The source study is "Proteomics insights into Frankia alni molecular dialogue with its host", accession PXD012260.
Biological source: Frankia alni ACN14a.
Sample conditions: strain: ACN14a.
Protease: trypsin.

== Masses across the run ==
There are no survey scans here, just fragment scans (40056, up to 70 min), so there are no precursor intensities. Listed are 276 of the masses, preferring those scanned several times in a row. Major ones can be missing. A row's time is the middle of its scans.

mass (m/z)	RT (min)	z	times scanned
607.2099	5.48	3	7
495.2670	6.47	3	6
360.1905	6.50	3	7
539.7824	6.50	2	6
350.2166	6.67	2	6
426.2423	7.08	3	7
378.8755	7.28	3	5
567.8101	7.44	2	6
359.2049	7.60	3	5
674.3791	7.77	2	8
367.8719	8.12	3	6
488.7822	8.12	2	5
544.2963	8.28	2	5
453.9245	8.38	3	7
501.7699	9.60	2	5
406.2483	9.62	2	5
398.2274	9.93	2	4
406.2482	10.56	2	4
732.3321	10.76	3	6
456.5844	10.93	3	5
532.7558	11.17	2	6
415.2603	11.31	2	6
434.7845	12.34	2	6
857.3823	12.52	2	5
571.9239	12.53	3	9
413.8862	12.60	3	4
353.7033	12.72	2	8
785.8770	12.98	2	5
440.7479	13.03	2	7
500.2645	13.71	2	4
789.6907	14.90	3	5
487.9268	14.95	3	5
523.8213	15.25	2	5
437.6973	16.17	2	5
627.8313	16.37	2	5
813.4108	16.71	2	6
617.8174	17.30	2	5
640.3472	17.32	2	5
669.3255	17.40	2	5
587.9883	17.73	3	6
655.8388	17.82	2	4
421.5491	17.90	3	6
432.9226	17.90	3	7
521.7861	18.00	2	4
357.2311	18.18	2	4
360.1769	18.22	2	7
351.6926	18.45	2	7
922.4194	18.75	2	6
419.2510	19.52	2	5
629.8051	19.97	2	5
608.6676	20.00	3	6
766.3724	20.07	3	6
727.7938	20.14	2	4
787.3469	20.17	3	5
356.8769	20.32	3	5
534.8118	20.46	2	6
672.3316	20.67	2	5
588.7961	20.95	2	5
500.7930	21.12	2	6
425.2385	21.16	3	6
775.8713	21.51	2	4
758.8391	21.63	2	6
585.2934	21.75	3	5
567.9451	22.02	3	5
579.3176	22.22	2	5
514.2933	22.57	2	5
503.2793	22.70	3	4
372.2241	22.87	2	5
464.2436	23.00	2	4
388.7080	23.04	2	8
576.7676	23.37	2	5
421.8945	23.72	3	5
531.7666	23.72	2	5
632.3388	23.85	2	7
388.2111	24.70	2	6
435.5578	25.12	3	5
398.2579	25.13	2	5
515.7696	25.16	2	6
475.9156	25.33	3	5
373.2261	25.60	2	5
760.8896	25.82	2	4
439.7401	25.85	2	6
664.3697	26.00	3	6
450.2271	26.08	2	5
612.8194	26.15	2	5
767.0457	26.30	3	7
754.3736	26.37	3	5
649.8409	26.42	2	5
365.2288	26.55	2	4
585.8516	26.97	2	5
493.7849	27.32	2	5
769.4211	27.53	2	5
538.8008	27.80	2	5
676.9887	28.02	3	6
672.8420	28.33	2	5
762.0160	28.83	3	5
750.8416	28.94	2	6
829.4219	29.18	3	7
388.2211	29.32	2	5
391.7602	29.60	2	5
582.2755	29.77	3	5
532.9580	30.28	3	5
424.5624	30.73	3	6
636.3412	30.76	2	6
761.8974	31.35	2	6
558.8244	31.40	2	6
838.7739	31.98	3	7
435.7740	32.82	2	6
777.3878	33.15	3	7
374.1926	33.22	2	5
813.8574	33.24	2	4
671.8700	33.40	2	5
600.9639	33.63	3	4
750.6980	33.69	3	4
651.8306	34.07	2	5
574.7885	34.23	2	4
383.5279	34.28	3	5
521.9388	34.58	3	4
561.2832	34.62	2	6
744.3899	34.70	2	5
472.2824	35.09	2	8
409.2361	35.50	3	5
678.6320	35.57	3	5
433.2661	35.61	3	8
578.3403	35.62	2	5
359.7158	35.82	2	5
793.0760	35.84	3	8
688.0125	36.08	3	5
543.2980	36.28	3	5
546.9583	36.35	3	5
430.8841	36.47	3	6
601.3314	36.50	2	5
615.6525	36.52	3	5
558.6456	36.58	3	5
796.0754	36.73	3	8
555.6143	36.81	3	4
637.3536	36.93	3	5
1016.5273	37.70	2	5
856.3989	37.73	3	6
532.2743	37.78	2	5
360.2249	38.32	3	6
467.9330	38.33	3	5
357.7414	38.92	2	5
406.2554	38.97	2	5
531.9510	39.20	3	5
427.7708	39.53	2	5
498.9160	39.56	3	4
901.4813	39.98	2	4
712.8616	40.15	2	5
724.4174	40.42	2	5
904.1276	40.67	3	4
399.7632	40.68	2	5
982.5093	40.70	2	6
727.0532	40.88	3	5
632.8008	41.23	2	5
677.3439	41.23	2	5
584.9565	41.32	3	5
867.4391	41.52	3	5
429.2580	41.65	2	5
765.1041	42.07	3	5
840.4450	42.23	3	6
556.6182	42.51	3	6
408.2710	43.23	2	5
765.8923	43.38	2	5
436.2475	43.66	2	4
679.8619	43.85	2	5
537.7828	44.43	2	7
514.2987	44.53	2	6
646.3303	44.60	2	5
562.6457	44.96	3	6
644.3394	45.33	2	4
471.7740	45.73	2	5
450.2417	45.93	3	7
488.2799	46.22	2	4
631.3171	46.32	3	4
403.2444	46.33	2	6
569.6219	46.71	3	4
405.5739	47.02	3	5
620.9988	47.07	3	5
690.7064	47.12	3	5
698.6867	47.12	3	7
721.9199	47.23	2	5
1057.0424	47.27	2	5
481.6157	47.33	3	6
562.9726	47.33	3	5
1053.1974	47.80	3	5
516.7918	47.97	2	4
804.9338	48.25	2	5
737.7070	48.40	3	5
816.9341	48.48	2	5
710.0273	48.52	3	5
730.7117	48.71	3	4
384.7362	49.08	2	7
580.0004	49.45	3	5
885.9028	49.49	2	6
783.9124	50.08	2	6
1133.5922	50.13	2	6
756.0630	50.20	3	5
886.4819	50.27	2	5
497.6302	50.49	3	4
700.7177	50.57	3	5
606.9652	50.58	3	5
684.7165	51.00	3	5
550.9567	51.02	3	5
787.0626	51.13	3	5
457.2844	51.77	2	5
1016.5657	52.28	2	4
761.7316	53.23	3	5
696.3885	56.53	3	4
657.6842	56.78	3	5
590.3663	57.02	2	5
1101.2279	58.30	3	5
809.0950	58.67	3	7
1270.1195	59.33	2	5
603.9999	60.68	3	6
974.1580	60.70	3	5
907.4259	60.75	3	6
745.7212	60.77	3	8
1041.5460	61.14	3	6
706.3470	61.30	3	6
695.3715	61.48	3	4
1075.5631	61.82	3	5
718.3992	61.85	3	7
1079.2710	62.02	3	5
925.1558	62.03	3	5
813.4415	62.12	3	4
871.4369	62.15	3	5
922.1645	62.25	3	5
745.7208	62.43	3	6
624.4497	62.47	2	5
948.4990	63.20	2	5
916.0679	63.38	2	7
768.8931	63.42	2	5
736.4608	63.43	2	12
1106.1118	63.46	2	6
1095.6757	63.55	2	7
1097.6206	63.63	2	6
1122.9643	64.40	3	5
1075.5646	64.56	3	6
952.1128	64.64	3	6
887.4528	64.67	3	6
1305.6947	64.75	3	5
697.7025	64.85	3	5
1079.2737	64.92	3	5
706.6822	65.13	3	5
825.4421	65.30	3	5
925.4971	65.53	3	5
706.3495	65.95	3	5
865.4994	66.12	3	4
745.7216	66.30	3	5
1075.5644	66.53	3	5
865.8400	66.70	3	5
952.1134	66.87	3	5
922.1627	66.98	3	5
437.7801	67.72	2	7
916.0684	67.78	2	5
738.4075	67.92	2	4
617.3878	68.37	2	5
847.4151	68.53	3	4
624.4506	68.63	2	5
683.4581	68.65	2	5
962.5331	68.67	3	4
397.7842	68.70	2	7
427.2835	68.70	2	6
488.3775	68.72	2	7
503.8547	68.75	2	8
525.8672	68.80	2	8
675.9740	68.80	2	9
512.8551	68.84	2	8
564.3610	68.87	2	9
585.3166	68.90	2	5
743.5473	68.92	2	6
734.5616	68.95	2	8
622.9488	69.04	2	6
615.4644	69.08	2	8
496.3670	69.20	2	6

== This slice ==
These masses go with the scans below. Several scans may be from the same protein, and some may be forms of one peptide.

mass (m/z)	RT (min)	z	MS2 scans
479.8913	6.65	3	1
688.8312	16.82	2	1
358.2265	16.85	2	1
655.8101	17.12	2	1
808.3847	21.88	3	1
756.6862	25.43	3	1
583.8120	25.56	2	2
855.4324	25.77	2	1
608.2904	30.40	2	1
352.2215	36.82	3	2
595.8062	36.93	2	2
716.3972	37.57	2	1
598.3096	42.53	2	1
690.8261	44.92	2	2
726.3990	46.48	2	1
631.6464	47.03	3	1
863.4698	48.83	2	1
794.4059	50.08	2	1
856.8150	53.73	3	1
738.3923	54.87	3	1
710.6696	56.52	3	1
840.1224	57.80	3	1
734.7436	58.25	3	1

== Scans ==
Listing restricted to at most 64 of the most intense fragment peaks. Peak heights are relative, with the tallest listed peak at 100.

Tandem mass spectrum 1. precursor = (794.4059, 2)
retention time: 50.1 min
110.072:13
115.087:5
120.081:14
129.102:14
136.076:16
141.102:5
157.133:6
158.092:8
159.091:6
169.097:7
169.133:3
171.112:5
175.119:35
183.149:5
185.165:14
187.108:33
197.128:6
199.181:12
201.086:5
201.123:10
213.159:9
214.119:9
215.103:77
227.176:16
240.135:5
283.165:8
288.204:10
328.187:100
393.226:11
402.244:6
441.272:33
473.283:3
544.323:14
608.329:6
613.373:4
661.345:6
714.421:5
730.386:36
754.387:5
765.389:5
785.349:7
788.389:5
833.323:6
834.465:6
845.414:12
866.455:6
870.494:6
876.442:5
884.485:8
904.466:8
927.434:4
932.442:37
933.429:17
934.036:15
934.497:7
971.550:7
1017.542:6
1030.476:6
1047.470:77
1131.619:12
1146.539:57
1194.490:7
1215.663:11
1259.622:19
Fragment ions: 158.092 is y1-17 | 175.119 is y1 | 185.165 is int(VL-28) | 187.108 is a2 | 199.181 is int(LL-28) | 201.086 is int(EA) | 213.159 is int(VL) | 215.103 is b2 | 227.176 is int(LL) | 288.204 is y2 | 328.187 is b3 | 402.244 is y3 | 441.272 is b4 | 473.283 is y4 | 544.323 is y5 | 730.386 is y7 | 845.414 is y8 | 932.442 is y9 | 1047.470 is y10 | 1146.539 is y11 | 1259.622 is y12
Sequence: DVLLVDSDGEAANLR at M+1 [firm, 99%]

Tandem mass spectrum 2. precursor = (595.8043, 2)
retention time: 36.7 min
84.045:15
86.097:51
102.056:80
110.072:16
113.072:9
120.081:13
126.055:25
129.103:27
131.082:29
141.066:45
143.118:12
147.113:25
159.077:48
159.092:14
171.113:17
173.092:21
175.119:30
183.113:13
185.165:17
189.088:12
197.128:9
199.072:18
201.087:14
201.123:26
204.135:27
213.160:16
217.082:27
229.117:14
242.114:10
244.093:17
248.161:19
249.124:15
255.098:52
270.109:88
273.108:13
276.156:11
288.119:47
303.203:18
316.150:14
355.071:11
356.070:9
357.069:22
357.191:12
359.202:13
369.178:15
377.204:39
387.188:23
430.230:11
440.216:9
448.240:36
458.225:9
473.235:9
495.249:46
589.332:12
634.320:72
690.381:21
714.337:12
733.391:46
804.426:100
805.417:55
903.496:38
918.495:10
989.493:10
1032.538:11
Fragment ions: 84.045 is imm E-18 | 102.056 is imm E | 129.103 is y1-18 | 131.082 is a2 | 141.066 is b2-18 | 143.118 is int(VA-28) | 147.113 is y1 | 159.077 is b2 | 159.092 is imm W | 171.113 is int(VA) | 173.092 is int(AT) | 189.088 is int(SE-28) | 199.072 is int(SE-18) | 201.123 is int(EV-28) | 217.082 is int(SE) | 229.117 is int(EV) | 270.109 is b3-18 | 276.156 is y2 | 288.119 is b3 | 316.150 is int(SEV) | 357.191 is int(AVW) | 369.178 is b4-18 | 377.204 is y3 | 387.188 is b4 | 430.230 is y4-18 | 440.216 is b5-18 | 448.240 is y4 | 458.225 is b5 | 634.320 is y5 | 733.391 is y6 | 804.426 is y7 | 903.496 is y8 | 1032.538 is y9
Sequence: ASEVAVWATEK [firm, 99%]

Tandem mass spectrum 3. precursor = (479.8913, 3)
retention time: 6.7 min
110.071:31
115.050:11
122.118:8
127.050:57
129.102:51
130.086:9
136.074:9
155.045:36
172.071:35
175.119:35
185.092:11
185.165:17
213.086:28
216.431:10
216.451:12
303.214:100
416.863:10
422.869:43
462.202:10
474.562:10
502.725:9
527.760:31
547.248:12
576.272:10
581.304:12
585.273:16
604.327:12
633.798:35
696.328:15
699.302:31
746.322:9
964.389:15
Fragment ions: 136.074 is imm Y | 155.045 is b2-17 | 172.071 is b2 | 175.119 is y1 | 185.092 is int(PD-28) | 213.086 is int(PD) | 303.214 is y2 | 422.869 is y10^3 | 527.760 is y8^2 | 576.272 is y9-18^2 | 581.304 is y4 | 585.273 is y9^2 | 633.798 is y10^2 | 696.328 is y5
Sequence: GNPDTEKDYDKR [firm, 99%]

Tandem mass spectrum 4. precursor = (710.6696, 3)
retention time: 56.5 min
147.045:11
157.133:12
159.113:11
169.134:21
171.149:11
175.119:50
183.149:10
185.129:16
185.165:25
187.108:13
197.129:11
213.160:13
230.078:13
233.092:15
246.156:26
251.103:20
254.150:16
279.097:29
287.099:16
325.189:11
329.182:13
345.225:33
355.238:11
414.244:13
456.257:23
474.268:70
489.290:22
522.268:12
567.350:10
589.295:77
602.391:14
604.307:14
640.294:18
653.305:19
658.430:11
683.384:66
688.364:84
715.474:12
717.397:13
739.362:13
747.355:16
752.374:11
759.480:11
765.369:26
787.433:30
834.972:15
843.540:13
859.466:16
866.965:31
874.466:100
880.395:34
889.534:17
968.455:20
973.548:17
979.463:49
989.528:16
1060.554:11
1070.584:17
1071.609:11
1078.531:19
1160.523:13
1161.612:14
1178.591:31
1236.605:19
Fragment ions: no ion series assigned
Sequence: no peptide assigned

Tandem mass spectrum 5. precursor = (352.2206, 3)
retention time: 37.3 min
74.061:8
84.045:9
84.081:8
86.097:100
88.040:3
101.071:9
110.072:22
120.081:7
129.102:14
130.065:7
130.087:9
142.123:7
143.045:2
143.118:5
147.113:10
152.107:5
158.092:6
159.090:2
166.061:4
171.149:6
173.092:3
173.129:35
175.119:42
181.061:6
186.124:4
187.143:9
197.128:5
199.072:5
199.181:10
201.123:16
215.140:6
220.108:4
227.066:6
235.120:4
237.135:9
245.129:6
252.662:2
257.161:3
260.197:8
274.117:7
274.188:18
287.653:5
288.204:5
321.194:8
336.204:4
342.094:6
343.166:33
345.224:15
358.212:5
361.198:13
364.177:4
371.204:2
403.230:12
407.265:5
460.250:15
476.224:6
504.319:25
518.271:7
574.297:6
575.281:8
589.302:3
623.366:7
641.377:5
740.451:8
Fragment ions: 74.061 is y1^2 | 84.081 is imm K-17 | 86.097 is imm L/I | 110.072 is imm H | 120.081 is imm F | 129.102 is y1-18 | 130.087 is y1-17 | 147.113 is y1 | 187.143 is a2 | 197.128 is b2-18 | 215.140 is b2 | 252.662 is y4^2 | 260.197 is y2 | 321.194 is y5^2 | 336.204 is int(VVH) | 358.212 is int(PFL) | 407.265 is y3 | 504.319 is y4 | 641.377 is y5 | 740.451 is y6
Sequence: LTVVHPFLK at M+1 [firm, 99%]

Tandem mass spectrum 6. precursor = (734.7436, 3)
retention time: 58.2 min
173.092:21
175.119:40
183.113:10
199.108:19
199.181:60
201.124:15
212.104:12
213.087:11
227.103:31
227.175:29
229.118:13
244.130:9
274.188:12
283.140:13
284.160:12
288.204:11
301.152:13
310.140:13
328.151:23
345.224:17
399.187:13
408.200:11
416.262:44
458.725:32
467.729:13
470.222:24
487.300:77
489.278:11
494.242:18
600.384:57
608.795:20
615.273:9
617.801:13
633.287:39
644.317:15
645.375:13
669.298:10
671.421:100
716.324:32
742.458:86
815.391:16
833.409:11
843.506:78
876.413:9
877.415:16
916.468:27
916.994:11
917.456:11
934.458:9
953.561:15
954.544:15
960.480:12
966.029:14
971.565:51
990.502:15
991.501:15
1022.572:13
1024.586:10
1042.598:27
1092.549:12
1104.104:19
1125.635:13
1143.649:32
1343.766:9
Fragment ions: 173.092 is int(TA) | 175.119 is y1 | 183.113 is int(TV-18) | 199.108 is int(PE-28) | 199.181 is a2 | 201.124 is int(TV) | 227.103 is int(PE) | 227.175 is b2 | 244.130 is int(TAA) | 274.188 is y2 | 283.140 is int(TAQ-18) | 301.152 is int(TAQ) | 310.140 is int(PET-18) | 328.151 is int(PET) | 345.224 is y3 | 399.187 is int(PETA) | 416.262 is y4 | 470.222 is int(PETAA) | 487.300 is y5 | 600.384 is y6 | 633.287 is int(PETAAY) | 671.421 is y7 | 742.458 is y8 | 843.506 is y9 | 953.561 is y10-18 | 954.544 is y10-17 | 971.565 is y10 | 1024.586 is y11-18 | 1042.598 is y11 | 1125.635 is y12-18 | 1143.649 is y12 | 1343.766 is y14
Sequence: LLPETAAYTVTAQTAALAAAVR [firm, 99%]

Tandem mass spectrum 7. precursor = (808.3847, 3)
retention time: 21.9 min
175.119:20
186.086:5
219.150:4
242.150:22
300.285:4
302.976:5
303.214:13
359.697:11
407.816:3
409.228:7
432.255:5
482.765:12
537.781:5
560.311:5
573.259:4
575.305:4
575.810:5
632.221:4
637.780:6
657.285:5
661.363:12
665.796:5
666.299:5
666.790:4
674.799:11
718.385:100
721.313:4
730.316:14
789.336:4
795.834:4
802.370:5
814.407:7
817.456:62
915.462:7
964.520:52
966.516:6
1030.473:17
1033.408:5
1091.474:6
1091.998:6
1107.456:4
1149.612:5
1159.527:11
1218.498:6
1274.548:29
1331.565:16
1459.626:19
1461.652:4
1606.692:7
Fragment ions: 175.119 is y1 | 186.086 is int(GQ) | 242.150 is b2 | 303.214 is y2 | 359.697 is y6^2 | 409.228 is y7^2 | 432.255 is y3 | 482.765 is y8^2 | 537.781 is y9-18^2 | 560.311 is y4 | 575.305 is y10^2 | 575.810 is y10^2 13C | 637.780 is b11^2 | 657.285 is b12-18^2 | 661.363 is y5 | 666.299 is b12^2 | 718.385 is y6 | 721.313 is b13-18^2 | 730.316 is b13^2 | 802.370 is precursor-18^3 | 814.407 is b7 | 817.456 is y7 | 915.462 is b8 | 964.520 is y8 | 1030.473 is b9 | 1149.612 is y10 | 1159.527 is b10 | 1274.548 is b11 | 1331.565 is b12 | 1459.626 is b13 | 1606.692 is b14
Sequence: IQTDRAETDEDGQFVGTQEKR [firm, 99%]

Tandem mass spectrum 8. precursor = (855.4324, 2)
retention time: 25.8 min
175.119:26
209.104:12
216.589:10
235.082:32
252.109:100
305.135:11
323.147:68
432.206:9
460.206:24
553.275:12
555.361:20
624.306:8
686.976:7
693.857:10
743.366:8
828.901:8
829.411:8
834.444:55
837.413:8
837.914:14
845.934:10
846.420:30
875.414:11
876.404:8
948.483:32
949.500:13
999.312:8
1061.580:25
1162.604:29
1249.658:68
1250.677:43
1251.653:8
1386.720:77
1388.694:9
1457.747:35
Fragment ions: no ion series assigned
Sequence: none found

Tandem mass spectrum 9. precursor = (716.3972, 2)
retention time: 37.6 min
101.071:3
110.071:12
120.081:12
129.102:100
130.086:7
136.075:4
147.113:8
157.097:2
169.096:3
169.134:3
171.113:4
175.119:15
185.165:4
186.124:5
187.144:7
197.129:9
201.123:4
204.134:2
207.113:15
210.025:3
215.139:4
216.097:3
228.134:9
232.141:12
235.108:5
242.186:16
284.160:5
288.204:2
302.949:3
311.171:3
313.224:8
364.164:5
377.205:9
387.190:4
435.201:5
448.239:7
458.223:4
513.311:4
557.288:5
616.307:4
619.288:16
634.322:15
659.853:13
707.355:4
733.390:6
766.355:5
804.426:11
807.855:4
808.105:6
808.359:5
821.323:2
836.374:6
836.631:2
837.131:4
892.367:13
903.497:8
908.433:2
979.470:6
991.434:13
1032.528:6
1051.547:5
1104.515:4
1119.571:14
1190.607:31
Compared with scan 2, the neutral mass is about 241.19 Da heavier. Shared peaks include scan 2's y1, y3, y4, y5, y6, y7, y8 and y9.
Fragment ions: 129.102 is y1-18 | 130.086 is y1-17 | 147.113 is y1 | 242.186 is b2 | 313.224 is b3 | 377.205 is y3 | 387.190 is int(ASEV) | 448.239 is y4 | 616.307 is y5-18 | 634.322 is y5 | 659.853 is y12^2 | 733.390 is y6 | 804.426 is y7 | 903.497 is y8 | 1032.528 is y9 | 1119.571 is y10 | 1190.607 is y11
Sequence: LKASEVAVWATEK [firm, 99%]

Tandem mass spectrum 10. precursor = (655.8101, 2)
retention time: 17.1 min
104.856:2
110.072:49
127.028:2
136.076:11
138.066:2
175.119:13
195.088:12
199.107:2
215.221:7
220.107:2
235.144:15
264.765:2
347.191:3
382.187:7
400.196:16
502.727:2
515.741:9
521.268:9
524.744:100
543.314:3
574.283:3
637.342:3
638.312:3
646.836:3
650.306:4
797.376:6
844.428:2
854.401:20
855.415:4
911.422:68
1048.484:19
Fragment ions: 110.072 is imm H | 136.076 is imm Y | 175.119 is y1 | 195.088 is int(HG) | 235.144 is a2 | 382.187 is b3-18 | 400.196 is b3 | 515.741 is y10-18^2 | 521.268 is y5 | 524.744 is y10^2 | 574.283 is y11^2 | 650.306 is y6 | 797.376 is y7 | 854.401 is y8 | 911.422 is y9 | 1048.484 is y10
Sequence: YVHGGFEGTSTR [firm, 99%]

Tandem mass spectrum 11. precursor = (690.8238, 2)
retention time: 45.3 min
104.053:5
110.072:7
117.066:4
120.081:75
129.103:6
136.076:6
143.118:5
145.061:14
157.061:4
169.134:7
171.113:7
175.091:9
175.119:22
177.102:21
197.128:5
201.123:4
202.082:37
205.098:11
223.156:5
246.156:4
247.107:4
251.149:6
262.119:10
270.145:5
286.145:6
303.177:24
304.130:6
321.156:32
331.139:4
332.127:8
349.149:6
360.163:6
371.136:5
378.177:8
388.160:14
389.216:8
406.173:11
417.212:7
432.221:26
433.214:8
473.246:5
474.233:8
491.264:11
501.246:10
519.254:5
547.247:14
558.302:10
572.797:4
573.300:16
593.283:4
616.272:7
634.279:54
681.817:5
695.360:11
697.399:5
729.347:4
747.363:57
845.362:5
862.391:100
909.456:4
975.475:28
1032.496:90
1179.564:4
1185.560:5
Fragment ions: 117.066 is a2 | 120.081 is imm F | 143.118 is int(GL-28) | 145.061 is b2 | 171.113 is int(GL) | 175.119 is y1 | 177.102 is int(GF-28) | 201.123 is int(LS) | 202.082 is b3 | 205.098 is int(GF) | 262.119 is int(GGF) | 303.177 is y2 | 321.156 is a4 | 331.139 is b4-18 | 349.149 is b4 | 378.177 is a5 | 388.160 is b5-18 | 406.173 is b5 | 432.221 is y3 | 491.264 is a6 | 501.246 is b6-18 | 519.254 is b6 | 547.247 is y4 | 616.272 is b7-18 | 634.279 is b7 | 681.817 is precursor-18^2 | 747.363 is b8 | 845.362 is y7-17 | 862.391 is y7 | 975.475 is y8 | 1032.496 is y9 | 1179.564 is y10
Sequence: SGGFGLDLSDEQR [firm, 99%]
Further peaks fit a co-eluting peptide: MAELAATPVFEVDHPASQR (3+, m/z 690.34): 332.127 is b3 | 558.302 is y5 | 695.360 is y6 | 909.456 is y8 | 1185.560 is y10

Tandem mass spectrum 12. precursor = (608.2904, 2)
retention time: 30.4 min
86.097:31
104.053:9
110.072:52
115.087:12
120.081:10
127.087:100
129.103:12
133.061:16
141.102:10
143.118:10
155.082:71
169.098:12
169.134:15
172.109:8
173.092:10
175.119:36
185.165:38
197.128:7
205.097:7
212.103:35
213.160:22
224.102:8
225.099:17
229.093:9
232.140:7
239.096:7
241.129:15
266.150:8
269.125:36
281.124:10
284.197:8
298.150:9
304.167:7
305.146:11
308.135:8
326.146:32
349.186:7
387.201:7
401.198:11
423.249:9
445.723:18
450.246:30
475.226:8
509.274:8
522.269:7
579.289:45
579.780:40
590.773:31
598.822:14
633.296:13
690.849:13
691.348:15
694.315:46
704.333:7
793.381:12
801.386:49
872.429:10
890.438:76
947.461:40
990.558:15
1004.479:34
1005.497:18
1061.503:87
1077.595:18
Fragment ions: 120.081 is imm F | 127.087 is a2 | 155.082 is b2 | 169.134 is int(PV-28) | 175.119 is y1 | 197.128 is int(PV) | 212.103 is b3 | 241.129 is a4 | 269.125 is b4 | 298.150 is a5 | 308.135 is b5-18 | 326.146 is b5 | 445.723 is y8^2 | 450.246 is y4 | 522.269 is b7 | 579.289 is y5 | 579.780 is y12^2 | 694.315 is y6 | 793.381 is y7 | 872.429 is y8-18 | 890.438 is y8 | 947.461 is y9 | 1004.479 is y10 | 1061.503 is y11
Sequence: GPGGGPVDEGAFR [firm, 99%]

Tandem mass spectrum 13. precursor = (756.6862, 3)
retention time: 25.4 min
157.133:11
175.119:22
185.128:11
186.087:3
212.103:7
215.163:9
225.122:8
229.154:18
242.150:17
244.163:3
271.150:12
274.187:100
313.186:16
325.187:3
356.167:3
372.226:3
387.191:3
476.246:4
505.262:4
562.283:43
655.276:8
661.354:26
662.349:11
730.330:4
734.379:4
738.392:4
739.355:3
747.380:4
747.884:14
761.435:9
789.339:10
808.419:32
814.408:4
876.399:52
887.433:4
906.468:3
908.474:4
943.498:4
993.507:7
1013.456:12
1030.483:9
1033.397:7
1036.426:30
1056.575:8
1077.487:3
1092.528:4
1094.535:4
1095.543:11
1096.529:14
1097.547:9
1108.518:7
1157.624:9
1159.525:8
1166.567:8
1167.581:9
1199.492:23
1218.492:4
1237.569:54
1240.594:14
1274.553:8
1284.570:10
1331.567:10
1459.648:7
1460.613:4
Fragment ions: 225.122 is b2-17 | 242.150 is b2 | 325.187 is b3-18 | 387.191 is y3-17 | 505.262 is y4 | 562.283 is y5 | 661.354 is y6 | 730.330 is b13^2 | 808.419 is y7 | 814.408 is b7 | 993.507 is y9 | 1013.456 is y18^2 | 1030.483 is b9 | 1077.487 is y19^2 | 1108.518 is y10 | 1159.525 is b10 | 1237.569 is y11 | 1274.553 is b11 | 1331.567 is b12 | 1459.648 is b13
Sequence: IQTDRAETDEDGQFVGTQEK at M+1 [firm, 99%]

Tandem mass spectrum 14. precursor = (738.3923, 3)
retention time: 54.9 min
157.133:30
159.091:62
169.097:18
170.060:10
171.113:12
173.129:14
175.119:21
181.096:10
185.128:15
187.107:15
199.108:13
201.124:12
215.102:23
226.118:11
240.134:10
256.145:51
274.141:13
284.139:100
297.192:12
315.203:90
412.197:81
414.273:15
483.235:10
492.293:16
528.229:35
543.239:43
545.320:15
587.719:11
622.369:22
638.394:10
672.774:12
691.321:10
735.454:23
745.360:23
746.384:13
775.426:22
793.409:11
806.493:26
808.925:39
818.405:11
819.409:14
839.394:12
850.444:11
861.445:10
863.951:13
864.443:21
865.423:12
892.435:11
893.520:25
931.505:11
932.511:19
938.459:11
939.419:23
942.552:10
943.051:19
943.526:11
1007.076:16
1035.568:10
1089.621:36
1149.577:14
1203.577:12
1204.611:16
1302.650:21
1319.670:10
Fragment ions: 157.133 is a2 | 159.091 is imm W | 185.128 is b2 | 201.124 is y2-17 | 297.192 is y3-18 | 315.203 is y3 | 412.197 is int(PWQ) | 414.273 is y4 | 528.229 is int(PTVDD) | 545.320 is y10^2 | 622.369 is y6 | 735.454 is y7 | 806.493 is y8 | 808.925 is y15^2 | 863.951 is y16-18^2 | 864.443 is y16-17^2 | 1089.621 is y10 | 1203.577 is b11-17 | 1302.650 is y12-17 | 1319.670 is y12
Sequence: AIPWQPTVDDPWALAHVPAK at M+1 [good, 90%]

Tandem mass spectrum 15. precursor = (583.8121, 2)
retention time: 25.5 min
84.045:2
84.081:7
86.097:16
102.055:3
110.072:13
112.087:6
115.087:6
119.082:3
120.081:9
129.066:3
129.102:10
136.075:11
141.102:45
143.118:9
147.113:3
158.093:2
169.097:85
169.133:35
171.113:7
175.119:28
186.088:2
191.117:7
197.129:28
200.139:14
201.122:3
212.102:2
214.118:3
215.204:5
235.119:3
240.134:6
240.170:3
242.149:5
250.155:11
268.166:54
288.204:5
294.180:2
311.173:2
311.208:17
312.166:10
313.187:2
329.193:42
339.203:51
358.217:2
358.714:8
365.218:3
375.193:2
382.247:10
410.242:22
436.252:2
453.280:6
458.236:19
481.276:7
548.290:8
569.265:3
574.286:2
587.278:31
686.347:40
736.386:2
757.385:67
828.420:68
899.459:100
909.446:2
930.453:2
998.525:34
Fragment ions: 84.045 is imm E-18 | 102.055 is imm E | 112.087 is imm R-17 | 141.102 is a2 | 143.118 is int(VA-28) | 158.093 is y1-17 | 169.097 is b2 | 169.133 is int(PV-28) | 171.113 is int(VA) | 175.119 is y1 | 197.129 is int(PV) | 214.118 is int(AAA) | 240.170 is a3 | 242.149 is int(VAA) | 250.155 is b3-18 | 268.166 is b3 | 311.208 is a4 | 312.166 is y3-17 | 313.187 is int(VAAA) | 329.193 is y3 | 339.203 is b4 | 382.247 is a5 | 410.242 is b5 | 453.280 is a6 | 458.236 is y4 | 481.276 is b6 | 548.290 is y11^2 | 569.265 is y5-18 | 587.278 is y5 | 686.347 is y6 | 757.385 is y7 | 828.420 is y8 | 899.459 is y9 | 998.525 is y10
Sequence: APVAAAVEEPGR [firm, 99%]

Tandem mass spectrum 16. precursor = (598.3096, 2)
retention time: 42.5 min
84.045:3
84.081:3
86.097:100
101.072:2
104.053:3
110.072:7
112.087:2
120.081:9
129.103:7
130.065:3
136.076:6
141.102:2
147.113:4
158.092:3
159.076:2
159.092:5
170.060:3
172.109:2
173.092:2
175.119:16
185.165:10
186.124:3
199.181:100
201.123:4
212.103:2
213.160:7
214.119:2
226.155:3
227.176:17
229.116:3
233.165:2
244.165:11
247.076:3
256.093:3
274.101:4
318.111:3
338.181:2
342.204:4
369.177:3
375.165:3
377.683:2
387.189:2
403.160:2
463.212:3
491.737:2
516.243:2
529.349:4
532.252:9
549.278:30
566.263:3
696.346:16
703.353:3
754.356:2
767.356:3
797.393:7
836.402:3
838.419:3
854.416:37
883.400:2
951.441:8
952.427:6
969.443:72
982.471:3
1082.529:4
Fragment ions: 86.097 is imm L/I | 112.087 is imm R-17 | 120.081 is imm F | 136.076 is imm Y | 158.092 is y1-17 | 159.076 is int(GT) | 175.119 is y1 | 199.181 is a2 | 201.123 is int(ID-28) | 212.103 is int(PN) | 227.176 is b2 | 229.116 is int(ID) | 256.093 is int(DGT-18) | 274.101 is int(DGT) | 338.181 is y2 | 342.204 is b3 | 375.165 is int(PNY) | 387.189 is int(IDGT) | 532.252 is y4-17 | 549.278 is y4 | 696.346 is y5 | 797.393 is y6 | 836.402 is y7-18 | 854.416 is y7 | 951.441 is y8-18 | 969.443 is y8 | 1082.529 is y9
Sequence: LIDGTFPNYR [firm, 99%]

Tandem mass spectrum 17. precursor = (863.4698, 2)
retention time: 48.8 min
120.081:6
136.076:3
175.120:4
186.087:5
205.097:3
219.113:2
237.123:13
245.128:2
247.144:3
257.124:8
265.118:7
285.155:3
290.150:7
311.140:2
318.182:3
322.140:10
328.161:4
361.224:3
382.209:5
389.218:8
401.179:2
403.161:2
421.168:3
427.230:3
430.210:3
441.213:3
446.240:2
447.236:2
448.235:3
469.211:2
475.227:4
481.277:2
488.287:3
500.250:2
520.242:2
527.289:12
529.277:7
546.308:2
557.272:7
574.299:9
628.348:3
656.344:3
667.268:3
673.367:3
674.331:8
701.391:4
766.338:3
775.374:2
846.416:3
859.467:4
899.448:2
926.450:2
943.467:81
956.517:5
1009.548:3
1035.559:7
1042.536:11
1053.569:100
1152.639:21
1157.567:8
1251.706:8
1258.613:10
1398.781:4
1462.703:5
Fragment ions: 120.081 is imm F | 175.120 is y1 | 186.087 is b2 | 219.113 is int(AF) | 245.128 is y2-17 | 247.144 is int(FV) | 257.124 is b3 | 290.150 is int(AAF) | 318.182 is int(AFV) | 328.161 is b4 | 389.218 is int(AAFV) | 447.236 is a5 | 475.227 is b5 | 527.289 is y11^2 | 557.272 is b6-17 | 574.299 is b6 | 656.344 is b7-17 | 673.367 is b7 | 701.391 is y7 | 859.467 is y9 | 956.517 is y10 | 1035.559 is y11-18 | 1053.569 is y11 | 1152.639 is y12 | 1251.706 is y13 | 1398.781 is y14
Sequence: GQAAFVVPPGTPGLTASR [firm, 99%]
Further peaks fit a co-eluting peptide: TYGFTDVPATPEAMAR (2+, m/z 863.91): 265.118 is b2 | 322.140 is b3 | 448.235 is y4 | 469.211 is b4 | 674.331 is y6 | 775.374 is y7 | 846.416 is y8 | 943.467 is y9 | 1042.536 is y10 | 1157.567 is y11 | 1258.613 is y12 | 1462.703 is y14

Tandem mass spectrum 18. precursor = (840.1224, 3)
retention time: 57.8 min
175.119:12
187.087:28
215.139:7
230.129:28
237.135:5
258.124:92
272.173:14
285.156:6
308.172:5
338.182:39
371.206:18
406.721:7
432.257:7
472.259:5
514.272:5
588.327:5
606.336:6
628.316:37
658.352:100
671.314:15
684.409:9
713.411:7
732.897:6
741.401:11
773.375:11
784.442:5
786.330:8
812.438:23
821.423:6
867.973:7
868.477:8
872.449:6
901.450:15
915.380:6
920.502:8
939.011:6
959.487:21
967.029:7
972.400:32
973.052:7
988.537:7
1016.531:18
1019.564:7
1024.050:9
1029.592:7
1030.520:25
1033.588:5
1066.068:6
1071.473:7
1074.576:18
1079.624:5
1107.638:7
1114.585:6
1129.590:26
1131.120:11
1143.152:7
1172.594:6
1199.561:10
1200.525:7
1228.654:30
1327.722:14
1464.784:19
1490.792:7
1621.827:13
Fragment ions: 175.119 is y1 | 215.139 is int(IT) | 230.129 is a2 | 237.135 is int(VH) | 258.124 is b2 | 308.172 is int(AVH) | 371.206 is b3 | 432.257 is y4 | 472.259 is b4 | 658.352 is y6 | 732.897 is y14^2 | 773.375 is y7 | 872.449 is y8 | 959.487 is y9 | 967.029 is y20^2 | 1024.050 is y21^2 | 1030.520 is y10 | 1066.068 is y22-17^2 | 1074.576 is y22^2 | 1129.590 is y11 | 1131.120 is y23^2 | 1228.654 is y12 | 1327.722 is y13 | 1464.784 is y14
Sequence: AWITNGGIAAVHVVVASVDPELGSR [firm, 99%]

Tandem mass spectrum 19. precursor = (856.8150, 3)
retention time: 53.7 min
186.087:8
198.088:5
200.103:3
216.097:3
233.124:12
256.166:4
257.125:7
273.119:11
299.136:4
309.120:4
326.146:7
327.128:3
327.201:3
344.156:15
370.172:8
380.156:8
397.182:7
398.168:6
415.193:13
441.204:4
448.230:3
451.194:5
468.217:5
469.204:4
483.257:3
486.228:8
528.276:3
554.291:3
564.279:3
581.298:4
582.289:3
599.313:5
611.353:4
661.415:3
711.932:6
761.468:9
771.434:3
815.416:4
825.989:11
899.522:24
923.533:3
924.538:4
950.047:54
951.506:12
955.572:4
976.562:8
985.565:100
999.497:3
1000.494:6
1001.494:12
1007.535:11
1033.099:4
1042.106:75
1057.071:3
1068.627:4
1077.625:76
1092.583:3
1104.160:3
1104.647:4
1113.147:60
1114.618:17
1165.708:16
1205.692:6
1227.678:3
Fragment ions: 186.087 is int(GQ) | 198.088 is b3-18 | 200.103 is int(QA) | 216.097 is b3 | 256.166 is int(AAL) | 257.125 is int(GQA) | 273.119 is int(SGQ) | 326.146 is b4-18 | 327.128 is b4-17 | 327.201 is int(AALA) | 344.156 is b4 | 397.182 is b5-18 | 398.168 is b5-17 | 415.193 is b5 | 468.217 is b6-18 | 469.204 is b6-17 | 486.228 is b6 | 581.298 is b7-18 | 582.289 is b7-17 | 599.313 is b7 | 661.415 is y13^2 | 711.932 is y14^2 | 761.468 is y15^2 | 825.989 is y16^2 | 899.522 is y17^2 | 950.047 is y18^2 | 955.572 is y10 | 976.562 is y19-18^2 | 985.565 is y19^2 | 1033.099 is y20-18^2 | 1042.106 is y20^2 | 1068.627 is y21-18^2 | 1077.625 is y21^2 | 1113.147 is y22^2 | 1165.708 is y12 | 1205.692 is y24^2
Sequence: ASGQAALATFEVTRPIVGAQAIGIAR [firm, 99%]

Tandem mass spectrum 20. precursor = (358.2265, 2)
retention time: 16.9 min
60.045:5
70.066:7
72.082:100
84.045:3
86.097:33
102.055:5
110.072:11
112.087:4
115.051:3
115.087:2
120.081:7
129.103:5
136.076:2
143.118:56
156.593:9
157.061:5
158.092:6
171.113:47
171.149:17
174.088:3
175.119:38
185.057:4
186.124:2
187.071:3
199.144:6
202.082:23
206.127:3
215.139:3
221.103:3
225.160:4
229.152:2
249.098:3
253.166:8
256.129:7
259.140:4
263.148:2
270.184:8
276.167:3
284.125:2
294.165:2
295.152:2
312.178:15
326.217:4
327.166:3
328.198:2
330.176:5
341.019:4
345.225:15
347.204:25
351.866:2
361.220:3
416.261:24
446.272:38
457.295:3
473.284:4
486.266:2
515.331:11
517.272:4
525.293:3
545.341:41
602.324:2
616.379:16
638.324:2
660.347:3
Fragment ions: 72.082 is imm V | 112.087 is imm R-17 | 143.118 is a2 | 158.092 is y1-17 | 171.113 is b2 | 171.149 is int(VV-28) | 175.119 is y1 | 199.144 is int(VV) | 259.140 is y2-17 | 270.184 is b3 | 276.167 is y2 | 330.176 is y3-17 | 347.204 is y3 | 446.272 is y4 | 545.341 is y5 | 616.379 is y6
Sequence: VAVVATR [firm, 99%]

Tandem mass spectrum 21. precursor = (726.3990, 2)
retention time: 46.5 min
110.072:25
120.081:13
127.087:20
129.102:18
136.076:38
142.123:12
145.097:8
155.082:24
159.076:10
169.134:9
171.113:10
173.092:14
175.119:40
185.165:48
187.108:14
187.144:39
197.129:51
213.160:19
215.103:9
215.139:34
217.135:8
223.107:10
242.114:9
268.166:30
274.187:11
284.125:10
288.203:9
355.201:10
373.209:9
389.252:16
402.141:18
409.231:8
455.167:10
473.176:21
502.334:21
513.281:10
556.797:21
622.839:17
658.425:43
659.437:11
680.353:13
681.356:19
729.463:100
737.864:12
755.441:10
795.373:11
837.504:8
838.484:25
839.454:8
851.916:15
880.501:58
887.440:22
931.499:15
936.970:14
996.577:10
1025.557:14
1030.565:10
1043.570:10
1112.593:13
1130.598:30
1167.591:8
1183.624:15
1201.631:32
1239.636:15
Fragment ions: 120.081 is imm F | 129.102 is y1-18 | 136.076 is imm Y | 185.165 is a2 | 213.160 is b2 | 681.356 is y7 | 1025.557 is b12-18 | 1043.570 is b12 | 1239.636 is y13
Sequence: IVGSGPFISAGGYVK [tentative, 60%]

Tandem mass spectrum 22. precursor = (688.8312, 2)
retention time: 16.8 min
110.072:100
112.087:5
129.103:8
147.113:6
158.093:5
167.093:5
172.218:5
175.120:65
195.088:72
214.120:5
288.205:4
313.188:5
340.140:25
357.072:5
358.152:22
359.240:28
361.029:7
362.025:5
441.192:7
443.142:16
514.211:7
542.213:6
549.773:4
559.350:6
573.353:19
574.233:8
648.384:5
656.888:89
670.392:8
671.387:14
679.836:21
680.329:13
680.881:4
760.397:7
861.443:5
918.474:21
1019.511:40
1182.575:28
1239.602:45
Fragment ions: 110.072 is imm H | 112.087 is imm R-17 | 158.093 is y1-17 | 167.093 is a2 | 175.120 is y1 | 195.088 is b2 | 340.140 is b3-18 | 358.152 is b3 | 359.240 is y3 | 441.192 is b4-18 | 760.397 is y7 | 861.443 is y8 | 918.474 is y9 | 1019.511 is y10 | 1182.575 is y11 | 1239.602 is y12
Sequence: HGYTGTTNADIAR [firm, 99%]

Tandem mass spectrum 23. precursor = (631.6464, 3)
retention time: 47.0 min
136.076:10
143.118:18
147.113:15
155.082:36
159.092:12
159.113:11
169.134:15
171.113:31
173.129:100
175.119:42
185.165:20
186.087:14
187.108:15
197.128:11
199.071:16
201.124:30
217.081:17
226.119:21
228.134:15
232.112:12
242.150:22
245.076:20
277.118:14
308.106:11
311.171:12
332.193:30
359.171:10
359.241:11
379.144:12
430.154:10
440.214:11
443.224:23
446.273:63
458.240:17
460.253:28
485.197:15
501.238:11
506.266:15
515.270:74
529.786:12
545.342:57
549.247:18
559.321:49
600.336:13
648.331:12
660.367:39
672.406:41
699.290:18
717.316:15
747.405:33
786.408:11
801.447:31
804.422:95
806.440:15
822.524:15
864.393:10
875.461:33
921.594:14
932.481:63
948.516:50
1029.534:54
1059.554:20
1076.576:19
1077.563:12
Fragment ions: 143.118 is a2 | 155.082 is int(PG) | 159.113 is int(VS-28) | 171.113 is b2 | 175.119 is y1 | 186.087 is int(GAG) | 187.108 is int(VS) | 199.071 is int(SE-18) | 217.081 is int(SE) | 226.119 is int(PGA) | 242.150 is b3 | 308.106 is int(FC[Carbamidomethyl]) | 359.241 is y3 | 379.144 is int(AFC[Carbamidomethyl]) | 446.273 is y4 | 485.197 is int(PGAGSD) | 506.266 is y11-18^2 | 515.270 is y11^2 | 545.342 is y5 | 549.247 is b5 | 660.367 is y6 | 747.405 is y7 | 786.408 is y8-18 | 804.422 is y8 | 864.393 is b8 | 875.461 is y9 | 932.481 is y10 | 1029.534 is y11
Sequence: VAAFC[Carbamidomethyl]VSEPGAGSDVSALR [firm, 99%]
Further peaks fit a co-eluting peptide: SLDEGQSVQFEIVQGQK (3+, m/z 631.32): 147.113 is y1 | 201.124 is b2 | 332.193 is y3 | 460.253 is y4 | 559.321 is y5 | 672.406 is y6 | 801.447 is y7 | 948.516 is y8 | 1076.576 is y9

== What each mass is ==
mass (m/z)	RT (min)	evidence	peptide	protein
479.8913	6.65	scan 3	GNPDTEKDYDKR	Molecular chaperone DnaJ (Q0RJ52)
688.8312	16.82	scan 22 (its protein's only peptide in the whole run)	HGYTGTTNADIAR	HTH tetR-type domain-containing protein (Q0RAU8) (rests on one peptide)
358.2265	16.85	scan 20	VAVVATR	DNA polymerase III, beta chain (Q0RRA2)
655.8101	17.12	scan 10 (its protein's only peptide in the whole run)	YVHGGFEGTSTR	PKD domain-containing protein (Q0RKG0) (rests on one peptide)
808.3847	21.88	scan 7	IQTDRAETDEDGQFVGTQEKR	Molecular chaperone DnaJ (Q0RJ52)
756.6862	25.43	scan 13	IQTDRAETDEDGQFVGTQEK at M+1	Molecular chaperone DnaJ (Q0RJ52)
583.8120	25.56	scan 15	APVAAAVEEPGR	DNA polymerase III, beta chain (Q0RRA2)
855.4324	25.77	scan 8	unlabelled	-
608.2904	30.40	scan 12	GPGGGPVDEGAFR	DNA polymerase III, beta chain (Q0RRA2)
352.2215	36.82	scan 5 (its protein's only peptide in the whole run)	LTVVHPFLK at M+1	ABC transporter dipeptide/oligopeptide binding protein (Q0RHE1) (rests on one peptide)
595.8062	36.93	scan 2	ASEVAVWATEK	Acyl-CoA dehydrogenase (Q0RQD5)
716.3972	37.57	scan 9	LKASEVAVWATEK	Acyl-CoA dehydrogenase (Q0RQD5)
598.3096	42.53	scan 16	LIDGTFPNYR	DNA polymerase III, beta chain (Q0RRA2)
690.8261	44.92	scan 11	SGGFGLDLSDEQR	Acyl-CoA dehydrogenase (Q0RQD5)
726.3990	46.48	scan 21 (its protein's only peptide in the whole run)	IVGSGPFISAGGYVK (uncertain)	ABC transporter dipeptide/oligopeptide binding protein (Q0RHE1), if the peptide is right (rests on one peptide)
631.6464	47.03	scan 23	VAAFC[Carbamidomethyl]VSEPGAGSDVSALR	Acyl-CoA dehydrogenase (Q0RQD5)
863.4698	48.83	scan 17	GQAAFVVPPGTPGLTASR	Acyl-CoA dehydrogenase (Q0RQD5)
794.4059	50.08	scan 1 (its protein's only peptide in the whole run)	DVLLVDSDGEAANLR at M+1	PKD domain-containing protein (Q0RKG0) (rests on one peptide)
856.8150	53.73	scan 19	ASGQAALATFEVTRPIVGAQAIGIAR	Acyl-CoA dehydrogenase (Q0RQD5)
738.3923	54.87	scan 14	AIPWQPTVDDPWALAHVPAK at M+1	DNA polymerase III, beta chain (Q0RRA2)
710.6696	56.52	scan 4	unlabelled	-
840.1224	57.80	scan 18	AWITNGGIAAVHVVVASVDPELGSR	Acyl-CoA dehydrogenase (Q0RQD5)
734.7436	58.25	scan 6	LLPETAAYTVTAQTAALAAAVR	DNA polymerase III, beta chain (Q0RRA2)

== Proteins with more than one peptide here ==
- Scans 1 and 10: 2 peptides of PKD domain-containing protein (FRAAL3354, Q0RKG0). These scans cover residues 18-29 and 370-384 of its 675 residues.
- Scans 2, 9, 11, 17, 18, 19 and 23: 7 peptides of Acyl-CoA dehydrogenase (FRAAL1585, Q0RQD5). These scans cover residues 2-14, 125-143, 162-204, 251-276 and 343-355 of its 405 residues.
- Scans 3, 7 and 13: 3 peptides of Molecular chaperone DnaJ (FRAAL3818, Q0RJ52). These scans cover residues 33-44 and 70-90 of its 104 residues.
- Scans 6, 12, 14, 15, 16 and 20: 6 peptides of DNA polymerase III, beta chain (FRAAL1257, Q0RRA2). These scans cover residues 72-83, 195-214, 256-265, 267-288, 290-296 and 384-396 of its 408 residues.